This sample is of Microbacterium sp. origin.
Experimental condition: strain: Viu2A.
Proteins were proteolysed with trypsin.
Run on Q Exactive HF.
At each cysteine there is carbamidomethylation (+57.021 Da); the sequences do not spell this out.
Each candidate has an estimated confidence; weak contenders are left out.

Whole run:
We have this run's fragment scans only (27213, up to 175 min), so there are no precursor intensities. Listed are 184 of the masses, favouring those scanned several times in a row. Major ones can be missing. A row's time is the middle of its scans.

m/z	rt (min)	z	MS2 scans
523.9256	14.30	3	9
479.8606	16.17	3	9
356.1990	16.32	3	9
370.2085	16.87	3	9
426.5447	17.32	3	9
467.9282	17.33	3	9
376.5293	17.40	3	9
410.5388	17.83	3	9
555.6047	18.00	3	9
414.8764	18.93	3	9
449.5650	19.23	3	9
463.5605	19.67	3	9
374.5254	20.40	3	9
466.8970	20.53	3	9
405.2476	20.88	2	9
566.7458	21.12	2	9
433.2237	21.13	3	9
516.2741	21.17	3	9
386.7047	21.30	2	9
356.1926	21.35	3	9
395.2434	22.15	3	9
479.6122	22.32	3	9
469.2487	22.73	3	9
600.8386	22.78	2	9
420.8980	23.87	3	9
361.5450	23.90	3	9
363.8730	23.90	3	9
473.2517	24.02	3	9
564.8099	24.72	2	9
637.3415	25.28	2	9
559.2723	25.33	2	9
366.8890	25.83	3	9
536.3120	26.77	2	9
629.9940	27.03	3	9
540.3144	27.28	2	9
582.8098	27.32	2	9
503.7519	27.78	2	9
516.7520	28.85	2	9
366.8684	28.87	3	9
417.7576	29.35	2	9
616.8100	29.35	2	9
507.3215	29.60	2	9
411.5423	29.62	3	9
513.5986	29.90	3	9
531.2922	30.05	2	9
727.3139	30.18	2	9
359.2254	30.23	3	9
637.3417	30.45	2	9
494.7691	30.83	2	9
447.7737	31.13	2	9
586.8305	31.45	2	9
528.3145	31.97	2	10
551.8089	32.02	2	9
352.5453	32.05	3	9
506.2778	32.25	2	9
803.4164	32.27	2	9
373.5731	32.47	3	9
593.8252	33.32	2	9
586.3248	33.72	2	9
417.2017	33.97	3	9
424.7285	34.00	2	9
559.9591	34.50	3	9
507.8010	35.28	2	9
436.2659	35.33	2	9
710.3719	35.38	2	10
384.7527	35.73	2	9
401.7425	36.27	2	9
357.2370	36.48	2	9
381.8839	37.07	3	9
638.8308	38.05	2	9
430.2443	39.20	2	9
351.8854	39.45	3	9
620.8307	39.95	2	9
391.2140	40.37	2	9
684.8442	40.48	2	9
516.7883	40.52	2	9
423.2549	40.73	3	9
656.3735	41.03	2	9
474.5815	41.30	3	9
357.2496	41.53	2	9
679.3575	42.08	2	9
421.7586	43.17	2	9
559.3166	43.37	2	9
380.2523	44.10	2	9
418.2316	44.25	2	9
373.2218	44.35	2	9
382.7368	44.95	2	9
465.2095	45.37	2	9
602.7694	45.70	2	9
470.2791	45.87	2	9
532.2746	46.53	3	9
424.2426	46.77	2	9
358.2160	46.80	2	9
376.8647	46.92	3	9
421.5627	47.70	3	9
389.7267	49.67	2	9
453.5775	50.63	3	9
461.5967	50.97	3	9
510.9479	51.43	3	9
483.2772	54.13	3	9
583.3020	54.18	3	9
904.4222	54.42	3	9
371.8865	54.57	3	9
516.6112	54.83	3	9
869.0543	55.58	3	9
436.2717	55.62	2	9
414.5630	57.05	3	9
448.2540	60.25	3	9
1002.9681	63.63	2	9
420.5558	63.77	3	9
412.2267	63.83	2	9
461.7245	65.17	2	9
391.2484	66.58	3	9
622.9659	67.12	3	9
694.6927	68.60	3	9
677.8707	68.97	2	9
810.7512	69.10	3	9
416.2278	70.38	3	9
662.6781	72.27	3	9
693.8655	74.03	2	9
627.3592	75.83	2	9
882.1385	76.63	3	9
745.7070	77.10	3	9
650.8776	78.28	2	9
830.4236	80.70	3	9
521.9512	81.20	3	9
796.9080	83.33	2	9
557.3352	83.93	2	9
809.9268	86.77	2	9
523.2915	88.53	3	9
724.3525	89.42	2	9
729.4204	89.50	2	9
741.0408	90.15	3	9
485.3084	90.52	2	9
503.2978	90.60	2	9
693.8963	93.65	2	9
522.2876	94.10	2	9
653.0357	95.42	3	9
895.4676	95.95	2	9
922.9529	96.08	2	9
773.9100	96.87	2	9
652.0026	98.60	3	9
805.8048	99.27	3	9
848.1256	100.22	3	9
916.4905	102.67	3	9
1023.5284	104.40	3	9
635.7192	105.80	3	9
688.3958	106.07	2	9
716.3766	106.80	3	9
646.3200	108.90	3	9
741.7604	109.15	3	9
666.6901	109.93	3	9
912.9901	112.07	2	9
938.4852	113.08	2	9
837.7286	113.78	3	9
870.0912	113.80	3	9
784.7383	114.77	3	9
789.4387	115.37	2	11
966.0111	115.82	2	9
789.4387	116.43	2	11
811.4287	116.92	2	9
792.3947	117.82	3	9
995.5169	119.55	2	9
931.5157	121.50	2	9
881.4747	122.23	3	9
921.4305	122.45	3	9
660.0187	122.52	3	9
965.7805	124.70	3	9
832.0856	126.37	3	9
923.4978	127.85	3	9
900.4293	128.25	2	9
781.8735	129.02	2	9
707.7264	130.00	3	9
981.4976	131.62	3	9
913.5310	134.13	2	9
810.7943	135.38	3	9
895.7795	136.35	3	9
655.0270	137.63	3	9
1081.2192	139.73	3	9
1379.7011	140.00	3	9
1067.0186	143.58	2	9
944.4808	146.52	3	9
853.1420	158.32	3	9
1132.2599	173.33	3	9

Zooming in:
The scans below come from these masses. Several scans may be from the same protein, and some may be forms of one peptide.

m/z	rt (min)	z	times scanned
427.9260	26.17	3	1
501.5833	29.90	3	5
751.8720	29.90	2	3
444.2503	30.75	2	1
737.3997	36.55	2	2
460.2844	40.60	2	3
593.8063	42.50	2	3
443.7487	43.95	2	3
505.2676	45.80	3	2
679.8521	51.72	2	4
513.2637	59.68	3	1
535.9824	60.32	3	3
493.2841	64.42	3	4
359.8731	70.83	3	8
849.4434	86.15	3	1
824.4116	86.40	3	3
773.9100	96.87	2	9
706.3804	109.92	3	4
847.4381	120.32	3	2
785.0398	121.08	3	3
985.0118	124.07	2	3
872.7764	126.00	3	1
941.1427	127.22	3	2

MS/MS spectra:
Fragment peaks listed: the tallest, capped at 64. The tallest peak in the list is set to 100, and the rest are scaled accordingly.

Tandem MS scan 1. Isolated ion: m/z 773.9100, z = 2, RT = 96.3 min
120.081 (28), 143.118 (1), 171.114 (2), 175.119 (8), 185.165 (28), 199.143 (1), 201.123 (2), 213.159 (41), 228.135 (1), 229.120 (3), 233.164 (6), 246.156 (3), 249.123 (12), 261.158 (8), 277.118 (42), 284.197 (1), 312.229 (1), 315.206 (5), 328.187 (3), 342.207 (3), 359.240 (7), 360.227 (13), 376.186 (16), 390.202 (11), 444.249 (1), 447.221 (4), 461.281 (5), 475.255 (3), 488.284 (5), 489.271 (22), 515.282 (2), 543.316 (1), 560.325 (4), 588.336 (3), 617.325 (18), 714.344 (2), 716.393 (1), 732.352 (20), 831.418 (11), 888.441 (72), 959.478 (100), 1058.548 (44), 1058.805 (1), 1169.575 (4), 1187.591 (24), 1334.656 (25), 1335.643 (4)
Annotated peaks:
y1: 175.119
y2: 246.156
y3: 359.240
y4: 488.284
y5: 617.325
y6: 732.352
y7: 831.418
y8: 888.441
y9: 959.478
y10: 1058.548
y11: 1187.591
y12: 1334.656
b2: 213.159
b3: 360.227
b4: 489.271
b5: 588.336
b7: 716.393
y6-H2O: 714.344
y11-H2O: 1169.575
a2: 185.165
int(VA-CO): 143.118
int(VA): 171.114
int(EV-CO): 201.123
int(VAG): 228.135
int(EV): 229.120
int(LF-CO): 233.164
int(FE-CO): 249.123
int(LF): 261.158
int(FE): 277.118
int(FEV): 376.186
int(LFE): 390.202
int(FEVA): 447.221
F immonium: 120.081
Top hit: VLFEVAGVDEELAR - 99%

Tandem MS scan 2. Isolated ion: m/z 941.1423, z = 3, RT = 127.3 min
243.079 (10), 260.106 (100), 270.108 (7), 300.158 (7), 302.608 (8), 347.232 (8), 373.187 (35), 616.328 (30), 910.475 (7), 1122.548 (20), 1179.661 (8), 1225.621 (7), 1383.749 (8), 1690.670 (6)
Annotated peaks:
y3: 347.232
y6: 616.328
y8: 910.475
y10: 1122.548
b2: 260.106
b3: 373.187
y6-NH3++: 300.158
b2-NH3: 243.079
int(PGD): 270.108
Top hit: MQILDAVDAASLRSDIPDFFPGDTVK - 60%

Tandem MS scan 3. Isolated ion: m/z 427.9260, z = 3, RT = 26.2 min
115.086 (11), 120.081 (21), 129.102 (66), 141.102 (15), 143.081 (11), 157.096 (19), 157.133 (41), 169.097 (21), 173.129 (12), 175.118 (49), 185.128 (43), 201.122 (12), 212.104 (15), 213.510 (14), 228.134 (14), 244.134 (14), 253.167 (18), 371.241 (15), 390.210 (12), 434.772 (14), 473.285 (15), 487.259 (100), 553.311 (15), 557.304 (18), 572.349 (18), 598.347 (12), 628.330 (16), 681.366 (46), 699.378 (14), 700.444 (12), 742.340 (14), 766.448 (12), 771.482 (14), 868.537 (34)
Annotated peaks:
y1: 175.118
y4: 473.285
y5: 572.349
y6: 700.444
y7: 771.482
y8: 868.537
y8++: 434.772
b2: 185.128
a2: 157.133
Top hit: LAASAPAKVQAVR - 99%
Likely co-fragmented peptide: LRPGEQLPASGR, 3+, precursor 427.57. Ions: y4 390.210, y5 487.259, b5 553.311, b6 681.366

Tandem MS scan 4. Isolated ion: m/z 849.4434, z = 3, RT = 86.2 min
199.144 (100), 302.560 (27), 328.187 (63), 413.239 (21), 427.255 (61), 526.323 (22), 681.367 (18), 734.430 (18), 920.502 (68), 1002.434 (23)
Annotated peaks:
y7: 920.502
b2: 199.144
b4: 413.239
b5: 526.323
int(VDL): 328.187
int(VVDL): 427.255
Top hit: VVVDLVPNHSSDQHVWFQQALK - 60%

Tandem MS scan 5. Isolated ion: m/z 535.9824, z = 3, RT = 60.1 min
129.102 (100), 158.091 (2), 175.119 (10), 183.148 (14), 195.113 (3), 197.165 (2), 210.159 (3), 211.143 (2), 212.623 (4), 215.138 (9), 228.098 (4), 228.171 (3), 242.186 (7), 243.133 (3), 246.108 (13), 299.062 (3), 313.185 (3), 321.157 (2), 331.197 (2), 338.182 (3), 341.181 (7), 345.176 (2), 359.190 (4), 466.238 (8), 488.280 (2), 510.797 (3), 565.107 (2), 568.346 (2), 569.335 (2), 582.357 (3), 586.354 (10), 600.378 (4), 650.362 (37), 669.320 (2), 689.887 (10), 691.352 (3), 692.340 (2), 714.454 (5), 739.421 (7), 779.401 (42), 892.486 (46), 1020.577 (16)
Annotated peaks:
y1: 175.119
y2: 338.182
y3: 466.238
y5: 650.362
y6: 779.401
y7: 892.486
y8: 1020.577
y8++: 510.797
y12++: 689.887
y13++: 739.421
b2: 228.171
b6: 586.354
b7: 714.454
y1-NH3: 158.091
y2-NH3: 321.157
b2-H2O: 210.159
b2-NH3: 211.143
b6-H2O: 568.346
b6-NH3: 569.335
int(TL): 215.138
int(SGT-H2O): 228.098
int(LK): 242.186
int(LE): 243.133
int(SGT): 246.108
int(LAQ): 313.185
int(VSGT): 345.176
int(SGTL): 359.190
Top hit: KVSGTLKLELAQYR - 99%

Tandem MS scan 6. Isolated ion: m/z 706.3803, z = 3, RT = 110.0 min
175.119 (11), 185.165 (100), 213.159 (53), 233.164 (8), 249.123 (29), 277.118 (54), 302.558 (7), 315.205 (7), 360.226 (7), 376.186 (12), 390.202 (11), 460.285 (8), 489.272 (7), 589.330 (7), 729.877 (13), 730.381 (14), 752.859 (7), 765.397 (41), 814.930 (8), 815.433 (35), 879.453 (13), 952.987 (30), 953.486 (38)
Relative to scan 1, the neutral mass is about 570.31 Da heavier. The peaks in common include scan 1's b2, b3, b4 and y1.
Annotated peaks:
y1: 175.119
y4: 460.285
y5: 589.330
y13++: 729.877
y14++: 765.397
y15++: 814.930
y16++: 879.453
y17++: 952.987
b2: 213.159
b3: 360.226
b4: 489.272
a2: 185.165
int(FE-CO): 249.123
int(FE): 277.118
int(FEV): 376.186
int(LFE): 390.202
y13++ iso1: 730.381
y17++ iso1: 953.486
Top hit: VLFEVAGVDEELAREALTR - 90%

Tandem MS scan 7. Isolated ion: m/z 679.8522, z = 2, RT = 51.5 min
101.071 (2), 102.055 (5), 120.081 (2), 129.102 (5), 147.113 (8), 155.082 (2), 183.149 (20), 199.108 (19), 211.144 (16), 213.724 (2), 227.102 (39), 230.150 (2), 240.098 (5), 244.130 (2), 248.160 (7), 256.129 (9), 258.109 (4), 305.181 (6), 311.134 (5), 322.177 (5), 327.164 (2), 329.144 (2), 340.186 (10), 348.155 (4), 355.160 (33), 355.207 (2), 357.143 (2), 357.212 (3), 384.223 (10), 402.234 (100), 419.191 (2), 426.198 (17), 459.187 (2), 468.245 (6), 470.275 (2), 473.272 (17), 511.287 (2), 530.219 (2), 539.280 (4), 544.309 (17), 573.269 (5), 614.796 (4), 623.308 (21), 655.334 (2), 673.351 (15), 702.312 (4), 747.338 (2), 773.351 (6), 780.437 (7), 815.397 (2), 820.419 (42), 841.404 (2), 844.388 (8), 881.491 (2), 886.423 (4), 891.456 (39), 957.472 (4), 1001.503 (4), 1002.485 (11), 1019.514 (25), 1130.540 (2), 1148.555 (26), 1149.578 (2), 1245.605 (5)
Annotated peaks:
y1: 147.113
y2: 248.160
y3: 305.181
y4: 402.234
y5: 473.272
y6: 544.309
y7: 673.351
y8: 820.419
y9: 891.456
y10: 1019.514
y11: 1148.555
y12: 1245.605
y12++: 623.308
b2: 211.144
b3: 340.186
b4: 468.245
b5: 539.280
b7: 815.397
b8: 886.423
b9: 957.472
y1-H2O: 129.102
y2-H2O: 230.150
y4-H2O: 384.223
y7-H2O: 655.334
y10-H2O: 1001.503
y10-NH3: 1002.485
y11-H2O: 1130.540
y12-NH3++: 614.796
b3-H2O: 322.177
a2: 183.149
a5: 511.287
int(PG): 155.082
int(PE-CO): 199.108
int(PE): 227.102
int(EQ-H2O): 240.098
int(PGT): 256.129
int(EQ): 258.109
int(EQA-H2O): 311.134
int(APGT): 327.164
int(EQA): 329.144
int(AFE): 348.155
int(PEQ): 355.160
int(AFEA): 419.191
int(PEQA): 426.198
int(PEQAF): 573.269
int(PEQAFE): 702.312
Q immonium: 101.071
E immonium: 102.055
F immonium: 120.081
Top hit: LPEQAFEAAPGTK - 99%

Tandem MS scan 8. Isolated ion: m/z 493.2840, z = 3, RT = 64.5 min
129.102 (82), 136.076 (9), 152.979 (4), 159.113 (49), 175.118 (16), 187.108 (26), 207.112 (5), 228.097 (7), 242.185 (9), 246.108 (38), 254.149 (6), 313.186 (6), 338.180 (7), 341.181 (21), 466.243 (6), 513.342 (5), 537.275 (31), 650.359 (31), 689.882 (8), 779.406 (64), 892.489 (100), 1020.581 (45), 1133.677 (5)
Relative to scan 5, the neutral mass is about 128.10 Da lighter. The peaks in common include that scan's y1, y2, y3, y5, y6, y7, y8 and y12++.
Annotated peaks:
y1: 175.118
y2: 338.180
y3: 466.243
y4: 537.275
y5: 650.359
y6: 779.406
y7: 892.489
y8: 1020.581
y9: 1133.677
y12++: 689.882
b2: 187.108
a2: 159.113
int(SGT-H2O): 228.097
int(LK): 242.185
int(SGT): 246.108
int(LAQ): 313.186
Y immonium: 136.076
Top hit: VSGTLKLELAQYR - 99%

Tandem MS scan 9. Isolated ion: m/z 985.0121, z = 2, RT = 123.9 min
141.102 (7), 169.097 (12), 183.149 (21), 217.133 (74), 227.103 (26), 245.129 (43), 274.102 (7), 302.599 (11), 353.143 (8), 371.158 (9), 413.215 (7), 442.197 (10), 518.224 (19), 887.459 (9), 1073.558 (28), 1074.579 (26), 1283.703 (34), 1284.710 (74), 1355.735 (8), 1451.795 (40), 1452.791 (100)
Annotated peaks:
y7: 887.459
y9: 1073.558
y11: 1283.703
y13: 1451.795
b3: 274.102
b4: 371.158
b5: 518.224
b4-H2O: 353.143
int(PFPA): 413.215
Top hit: SGEPFPAPISVGYMYILK - 90%

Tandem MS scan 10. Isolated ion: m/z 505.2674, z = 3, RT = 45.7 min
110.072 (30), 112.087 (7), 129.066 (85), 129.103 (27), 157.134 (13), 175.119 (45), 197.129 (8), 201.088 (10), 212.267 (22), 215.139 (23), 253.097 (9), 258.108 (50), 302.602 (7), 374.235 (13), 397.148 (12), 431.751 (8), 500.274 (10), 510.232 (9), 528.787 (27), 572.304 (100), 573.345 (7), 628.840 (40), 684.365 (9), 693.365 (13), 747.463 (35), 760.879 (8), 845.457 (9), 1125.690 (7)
Annotated peaks:
y1: 175.119
y6: 747.463
y6++: 374.235
y7++: 431.751
y8++: 500.274
y9++: 528.787
y10++: 572.304
y11++: 628.840
y12++: 693.365
b2: 129.066
b3: 258.108
y7-NH3: 845.457
y12-H2O++: 684.365
int(AE): 201.088
int(SGHD): 397.148
H immonium: 110.072
R-NH3 immonium: 112.087
Top hit: GAELSGHDGVLFRR - 99%

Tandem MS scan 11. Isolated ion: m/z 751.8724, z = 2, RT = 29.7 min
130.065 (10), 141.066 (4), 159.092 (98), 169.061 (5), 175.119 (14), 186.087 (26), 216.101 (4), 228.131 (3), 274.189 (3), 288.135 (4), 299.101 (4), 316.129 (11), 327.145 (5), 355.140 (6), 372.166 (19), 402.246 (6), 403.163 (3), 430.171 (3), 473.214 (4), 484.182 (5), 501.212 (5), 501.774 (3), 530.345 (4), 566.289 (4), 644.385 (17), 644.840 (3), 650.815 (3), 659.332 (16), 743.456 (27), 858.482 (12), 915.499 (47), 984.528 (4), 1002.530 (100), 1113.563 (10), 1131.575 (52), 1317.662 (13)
Annotated peaks:
y1: 175.119
y2: 274.189
y3: 402.246
y4: 530.345
y5: 644.385
y6: 743.456
y7: 858.482
y8: 915.499
y9: 1002.530
y9++: 501.774
y10: 1131.575
y10++: 566.289
y11: 1317.662
y11++: 659.332
b2: 186.087
b3: 372.166
b4: 501.212
y9-H2O: 984.528
y10-H2O: 1113.563
y11-NH3++: 650.815
b2-NH3: 169.061
b3-NH3: 355.140
b4-NH3: 484.182
a4: 473.214
int(WE-CO): 288.135
int(WE): 316.129
int(WES): 403.163
int(NWE): 430.171
W immonium: 159.092
Top hit: ANWESGDVNKQVR - 99%

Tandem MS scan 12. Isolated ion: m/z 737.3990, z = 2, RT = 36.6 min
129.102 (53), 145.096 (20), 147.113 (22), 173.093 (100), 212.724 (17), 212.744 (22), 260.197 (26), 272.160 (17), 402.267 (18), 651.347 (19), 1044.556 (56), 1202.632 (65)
Annotated peaks:
y1: 147.113
y2: 260.197
y4: 402.267
y11: 1044.556
y13: 1202.632
y14++: 651.347
b2: 173.093
b3: 272.160
y1-H2O: 129.102
a2: 145.096
Top hit: TAVSAGDKAAAEAALK - 90%

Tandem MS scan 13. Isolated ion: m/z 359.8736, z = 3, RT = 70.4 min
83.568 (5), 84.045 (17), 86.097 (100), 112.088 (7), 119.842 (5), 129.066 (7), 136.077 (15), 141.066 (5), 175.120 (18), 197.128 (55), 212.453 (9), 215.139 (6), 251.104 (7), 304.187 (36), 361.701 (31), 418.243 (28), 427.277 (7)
Annotated peaks:
y1: 175.120
y4++: 304.187
y5++: 361.701
y6++: 418.243
y3-NH3: 427.277
a2: 215.139
E-H2O immonium: 84.045
L/I immonium: 86.097
R-NH3 immonium: 112.088
Y immonium: 136.077
Top hit: ELLDYLRR - 99%

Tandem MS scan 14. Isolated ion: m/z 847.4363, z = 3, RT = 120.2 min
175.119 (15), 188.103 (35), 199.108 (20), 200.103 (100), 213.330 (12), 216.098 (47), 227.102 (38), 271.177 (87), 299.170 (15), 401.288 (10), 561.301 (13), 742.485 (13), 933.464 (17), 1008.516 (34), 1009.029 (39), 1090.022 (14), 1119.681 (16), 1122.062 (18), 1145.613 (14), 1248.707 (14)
Annotated peaks:
y1: 175.119
y3: 401.288
y6: 742.485
y9: 1119.681
y10: 1248.707
y17++: 1008.516
b3: 200.103
b4: 299.170
y2-NH3: 271.177
int(PT): 199.108
int(PE): 227.102
Top hit: AGAVPEPTETDSHEYTIILDLLR - 90%

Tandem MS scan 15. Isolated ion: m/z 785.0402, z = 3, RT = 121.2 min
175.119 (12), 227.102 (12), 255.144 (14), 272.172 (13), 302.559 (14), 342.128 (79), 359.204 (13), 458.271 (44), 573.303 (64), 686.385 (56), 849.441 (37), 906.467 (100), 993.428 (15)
Annotated peaks:
y1: 175.119
y2: 272.172
y3: 359.204
y4: 458.271
y5: 573.303
y6: 686.385
y7: 849.441
y8: 906.467
b10: 993.428
y2-NH3: 255.144
int(PE): 227.102
int(PED): 342.128
Top hit: GGSGEVDMFLPEDIGYIDVSPR - 90%

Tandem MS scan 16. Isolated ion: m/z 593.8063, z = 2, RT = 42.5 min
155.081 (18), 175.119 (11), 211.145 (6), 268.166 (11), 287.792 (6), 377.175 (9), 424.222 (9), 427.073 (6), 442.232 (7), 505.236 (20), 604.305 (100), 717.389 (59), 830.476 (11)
Annotated peaks:
y1: 175.119
y3: 377.175
y4: 505.236
y5: 604.305
y6: 717.389
y7: 830.476
int(GP): 155.081
int(PL): 211.145
int(GPL): 268.166
Top hit: SDGPLIVQSDR - 99%

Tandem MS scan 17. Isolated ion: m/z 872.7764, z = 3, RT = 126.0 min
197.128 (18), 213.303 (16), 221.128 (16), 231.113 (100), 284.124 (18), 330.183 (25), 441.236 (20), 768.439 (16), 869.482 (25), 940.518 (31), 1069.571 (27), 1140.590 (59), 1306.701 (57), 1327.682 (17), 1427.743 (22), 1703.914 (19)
Annotated peaks:
y6: 768.439
y7: 869.482
y8: 940.518
y9: 1069.571
y10: 1140.590
y13: 1427.743
b2-H2O: 231.113
b3-H2O: 330.183
a2: 221.128
int(VP): 197.128
Top hit: FTVPVGEDASSVTSVAEATIEHLTR - 90%

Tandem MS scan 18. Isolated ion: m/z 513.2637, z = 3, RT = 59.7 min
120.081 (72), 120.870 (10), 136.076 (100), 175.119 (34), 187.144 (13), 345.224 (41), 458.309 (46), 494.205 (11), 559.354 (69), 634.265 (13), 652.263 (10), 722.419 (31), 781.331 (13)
Annotated peaks:
y1: 175.119
y3: 345.224
y4: 458.309
y5: 559.354
y6: 722.419
b7-NH3: 652.263
F immonium: 120.081
Y immonium: 136.076
Top hit: QSGHTASFYTLVAR - 90%

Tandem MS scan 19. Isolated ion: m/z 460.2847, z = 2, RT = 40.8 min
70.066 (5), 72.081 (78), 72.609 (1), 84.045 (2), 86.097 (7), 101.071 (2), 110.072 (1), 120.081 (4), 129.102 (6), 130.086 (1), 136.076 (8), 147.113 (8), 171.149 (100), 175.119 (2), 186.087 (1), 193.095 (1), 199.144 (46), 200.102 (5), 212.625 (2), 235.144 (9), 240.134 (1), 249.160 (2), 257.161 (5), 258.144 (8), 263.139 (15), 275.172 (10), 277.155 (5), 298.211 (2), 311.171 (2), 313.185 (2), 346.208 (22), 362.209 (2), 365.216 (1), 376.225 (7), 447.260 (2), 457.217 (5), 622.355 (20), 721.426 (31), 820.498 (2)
Annotated peaks:
y1: 147.113
y2: 275.172
y3: 346.208
y5: 622.355
y6: 721.426
y7: 820.498
b2: 199.144
b3: 298.211
y1-H2O: 129.102
y1-NH3: 130.086
y2-H2O: 257.161
y2-NH3: 258.144
a2: 171.149
int(AQ): 200.102
int(VY-CO): 235.144
int(YI-CO): 249.160
int(VY): 263.139
int(YI): 277.155
int(IAQ): 313.185
int(VVY): 362.209
int(VYI): 376.225
int(VYIA): 447.260
V immonium: 72.081
Q-NH3 immonium: 84.045
L/I immonium: 86.097
Q immonium: 101.071
Y immonium: 136.076
Top hit: VVVYIAQK - 99%

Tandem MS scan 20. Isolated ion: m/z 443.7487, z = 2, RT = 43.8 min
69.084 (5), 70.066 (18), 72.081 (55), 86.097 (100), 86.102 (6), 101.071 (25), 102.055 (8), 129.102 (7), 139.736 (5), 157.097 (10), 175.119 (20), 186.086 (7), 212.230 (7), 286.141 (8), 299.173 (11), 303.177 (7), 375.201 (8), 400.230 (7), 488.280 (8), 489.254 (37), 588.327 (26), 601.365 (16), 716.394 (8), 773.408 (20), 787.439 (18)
Annotated peaks:
y1: 175.119
y3: 303.177
y4: 489.254
y5: 588.327
y6: 716.394
y7: 773.408
b3: 299.173
int(GQ): 186.086
V immonium: 72.081
L/I immonium: 86.097
Q immonium: 101.071
Top hit: IGQVWGAR - 99%

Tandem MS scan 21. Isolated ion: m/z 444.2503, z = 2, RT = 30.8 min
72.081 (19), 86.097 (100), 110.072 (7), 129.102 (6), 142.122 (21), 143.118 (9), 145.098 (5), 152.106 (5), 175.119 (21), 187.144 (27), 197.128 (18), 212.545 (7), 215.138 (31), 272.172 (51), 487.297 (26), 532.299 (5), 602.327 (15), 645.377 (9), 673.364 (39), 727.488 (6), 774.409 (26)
Annotated peaks:
y1: 175.119
y4: 487.297
y5: 602.327
y6: 673.364
y7: 774.409
b2: 215.138
b2-H2O: 197.128
a2: 187.144
L/I immonium: 86.097
Top hit: LTADLQAR - 99%

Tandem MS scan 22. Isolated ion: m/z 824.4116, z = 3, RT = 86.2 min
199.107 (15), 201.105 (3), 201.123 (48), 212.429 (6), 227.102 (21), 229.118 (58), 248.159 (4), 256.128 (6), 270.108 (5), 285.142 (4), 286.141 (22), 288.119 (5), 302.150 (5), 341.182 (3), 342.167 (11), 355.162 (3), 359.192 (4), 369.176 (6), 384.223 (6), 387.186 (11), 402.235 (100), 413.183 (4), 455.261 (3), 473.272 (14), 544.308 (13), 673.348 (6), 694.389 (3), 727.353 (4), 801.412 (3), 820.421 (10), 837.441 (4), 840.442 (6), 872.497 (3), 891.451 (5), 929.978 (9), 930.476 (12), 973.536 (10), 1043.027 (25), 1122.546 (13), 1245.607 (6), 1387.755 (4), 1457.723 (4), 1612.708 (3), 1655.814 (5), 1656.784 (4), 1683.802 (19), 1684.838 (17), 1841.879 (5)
Relative to scan 7, this peptide measures about 1112.52 Da heavier. Recurring here: scan 7's y2, y4, y5, y6, y7, y8, y9 and y12.
Annotated peaks:
y2: 248.159
y4: 402.235
y5: 473.272
y6: 544.308
y7: 673.348
y8: 820.421
y9: 891.451
y12: 1245.607
y15++: 801.412
y17++: 929.978
y19++: 1043.027
b2: 229.118
b3: 286.141
b4: 387.186
y4-H2O: 384.223
y5-H2O: 455.261
y16-NH3: 1655.814
b4-H2O: 369.176
a2: 201.123
a4: 359.192
int(TP): 199.107
int(PE): 227.102
int(GTP): 256.128
int(EGT-H2O): 270.108
int(EGT): 288.119
int(PEQ): 355.162
int(PEW): 413.183
int(PEWASR): 727.353
y17++ iso1: 930.476
Top hit: VEGTPEWASRLPEQAFEAAPGTK - 99%

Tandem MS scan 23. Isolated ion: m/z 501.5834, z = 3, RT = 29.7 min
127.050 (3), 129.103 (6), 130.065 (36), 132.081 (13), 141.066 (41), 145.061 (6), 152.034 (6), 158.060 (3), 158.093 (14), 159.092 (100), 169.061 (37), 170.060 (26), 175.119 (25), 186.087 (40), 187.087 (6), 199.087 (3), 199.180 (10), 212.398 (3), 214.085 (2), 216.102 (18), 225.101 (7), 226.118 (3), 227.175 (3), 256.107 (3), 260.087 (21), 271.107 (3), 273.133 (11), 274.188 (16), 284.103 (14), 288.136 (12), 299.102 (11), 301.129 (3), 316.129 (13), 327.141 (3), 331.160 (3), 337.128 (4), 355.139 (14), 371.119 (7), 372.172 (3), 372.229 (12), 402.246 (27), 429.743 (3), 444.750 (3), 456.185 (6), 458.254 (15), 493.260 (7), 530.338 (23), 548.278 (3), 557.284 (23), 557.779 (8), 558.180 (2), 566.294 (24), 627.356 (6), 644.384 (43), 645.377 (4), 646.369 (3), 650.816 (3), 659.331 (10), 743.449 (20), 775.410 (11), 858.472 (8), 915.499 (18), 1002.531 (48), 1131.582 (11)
The same neutral mass as scan 11, at another charge and at about the same time. Shared peaks include that scan's y5, y6, y7, y8, y9, y10, y10++ and y11++.
Annotated peaks:
y1: 175.119
y2: 274.188
y3: 402.246
y4: 530.338
y5: 644.384
y6: 743.449
y6++: 372.229
y7: 858.472
y7++: 429.743
y8: 915.499
y8++: 458.254
y9: 1002.531
y10: 1131.582
y10++: 566.294
y11++: 659.331
b2: 186.087
y5-NH3: 627.356
y9-NH3++: 493.260
y10-H2O++: 557.284
y10-NH3++: 557.779
y11-NH3++: 650.816
b2-NH3: 169.061
b3-NH3: 355.139
a2: 158.093
int(SG-H2O): 127.050
int(SG): 145.061
int(SGD): 260.087
int(NW-CO): 273.133
int(WE-CO): 288.136
int(NW): 301.129
int(WE): 316.129
W immonium: 159.092
Top hit: ANWESGDVNKQVR - 99%

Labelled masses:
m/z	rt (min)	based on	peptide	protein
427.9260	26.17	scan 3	LAASAPAKVQAVR	DEAD/DEAH box helicase (A0ACD4B3P9)
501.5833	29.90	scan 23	ANWESGDVNKQVR	atpA
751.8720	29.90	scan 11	ANWESGDVNKQVR	atpA
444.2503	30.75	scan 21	LTADLQAR	DEAD/DEAH box helicase (A0ACD4B3P9)
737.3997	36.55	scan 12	TAVSAGDKAAAEAALK	rpsT
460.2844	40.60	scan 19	VVVYIAQK	rpoB
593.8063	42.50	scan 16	SDGPLIVQSDR	DEAD/DEAH box helicase (A0ACD4B3P9)
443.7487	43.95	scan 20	IGQVWGAR	pepN
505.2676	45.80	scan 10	GAELSGHDGVLFRR	dapD
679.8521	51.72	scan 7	LPEQAFEAAPGTK	rpoB
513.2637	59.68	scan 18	QSGHTASFYTLVAR	DEAD/DEAH box helicase (A0ACD4B3P9)
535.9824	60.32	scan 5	KVSGTLKLELAQYR	atpA
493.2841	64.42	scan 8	VSGTLKLELAQYR	atpA
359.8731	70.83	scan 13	ELLDYLRR	atpA
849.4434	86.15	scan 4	VVVDLVPNHSSDQHVWFQQALK (uncertain)	Glycoside hydrolase family 13 protein (A0AAD3ZY46), if the peptide is right
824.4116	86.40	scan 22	VEGTPEWASRLPEQAFEAAPGTK	rpoB
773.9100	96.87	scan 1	VLFEVAGVDEELAR	rplP
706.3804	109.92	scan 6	VLFEVAGVDEELAREALTR	rplP
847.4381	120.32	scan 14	AGAVPEPTETDSHEYTIILDLLR	ahcY
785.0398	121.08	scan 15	GGSGEVDMFLPEDIGYIDVSPR	rpoB
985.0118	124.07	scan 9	SGEPFPAPISVGYMYILK	rpoB
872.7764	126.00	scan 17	FTVPVGEDASSVTSVAEATIEHLTR	Uncharacterized protein (A0AAD3X105)
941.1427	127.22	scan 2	MQILDAVDAASLRSDIPDFFPGDTVK (uncertain)	rplS, if the peptide is right

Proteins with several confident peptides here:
- Scans 1 and 6: 2 peptides of 50S ribosomal protein L16 (rplP, A0ACD4B4L4, Microbacterium maritypicum). These scans cover residues 102-120 of its 139 residues.
- Scans 3, 16, 18 and 21: 4 peptides of DEAD/DEAH box helicase (NMQ05_13525, A0ACD4B3P9, Microbacterium maritypicum). These scans cover residues 2-12, 310-317, 389-401 and 501-514 of its 546 residues.
- Scans 5, 8, 11, 13 and 23: 4 peptides of F0F1 ATP synthase subunit alpha (atpA, A0ACD4B1R8, Microbacterium maritypicum). These scans cover residues 192-204, 389-402 and 471-478 of its 546 residues.
- Scans 7, 9, 15, 19 and 22: 5 peptides of DNA-directed RNA polymerase subunit beta (rpoB, A0AAD3X169, Microbacterium maritypicum). These scans cover residues 555-576, 862-869, 939-961 and 1005-1022 of its 1167 residues.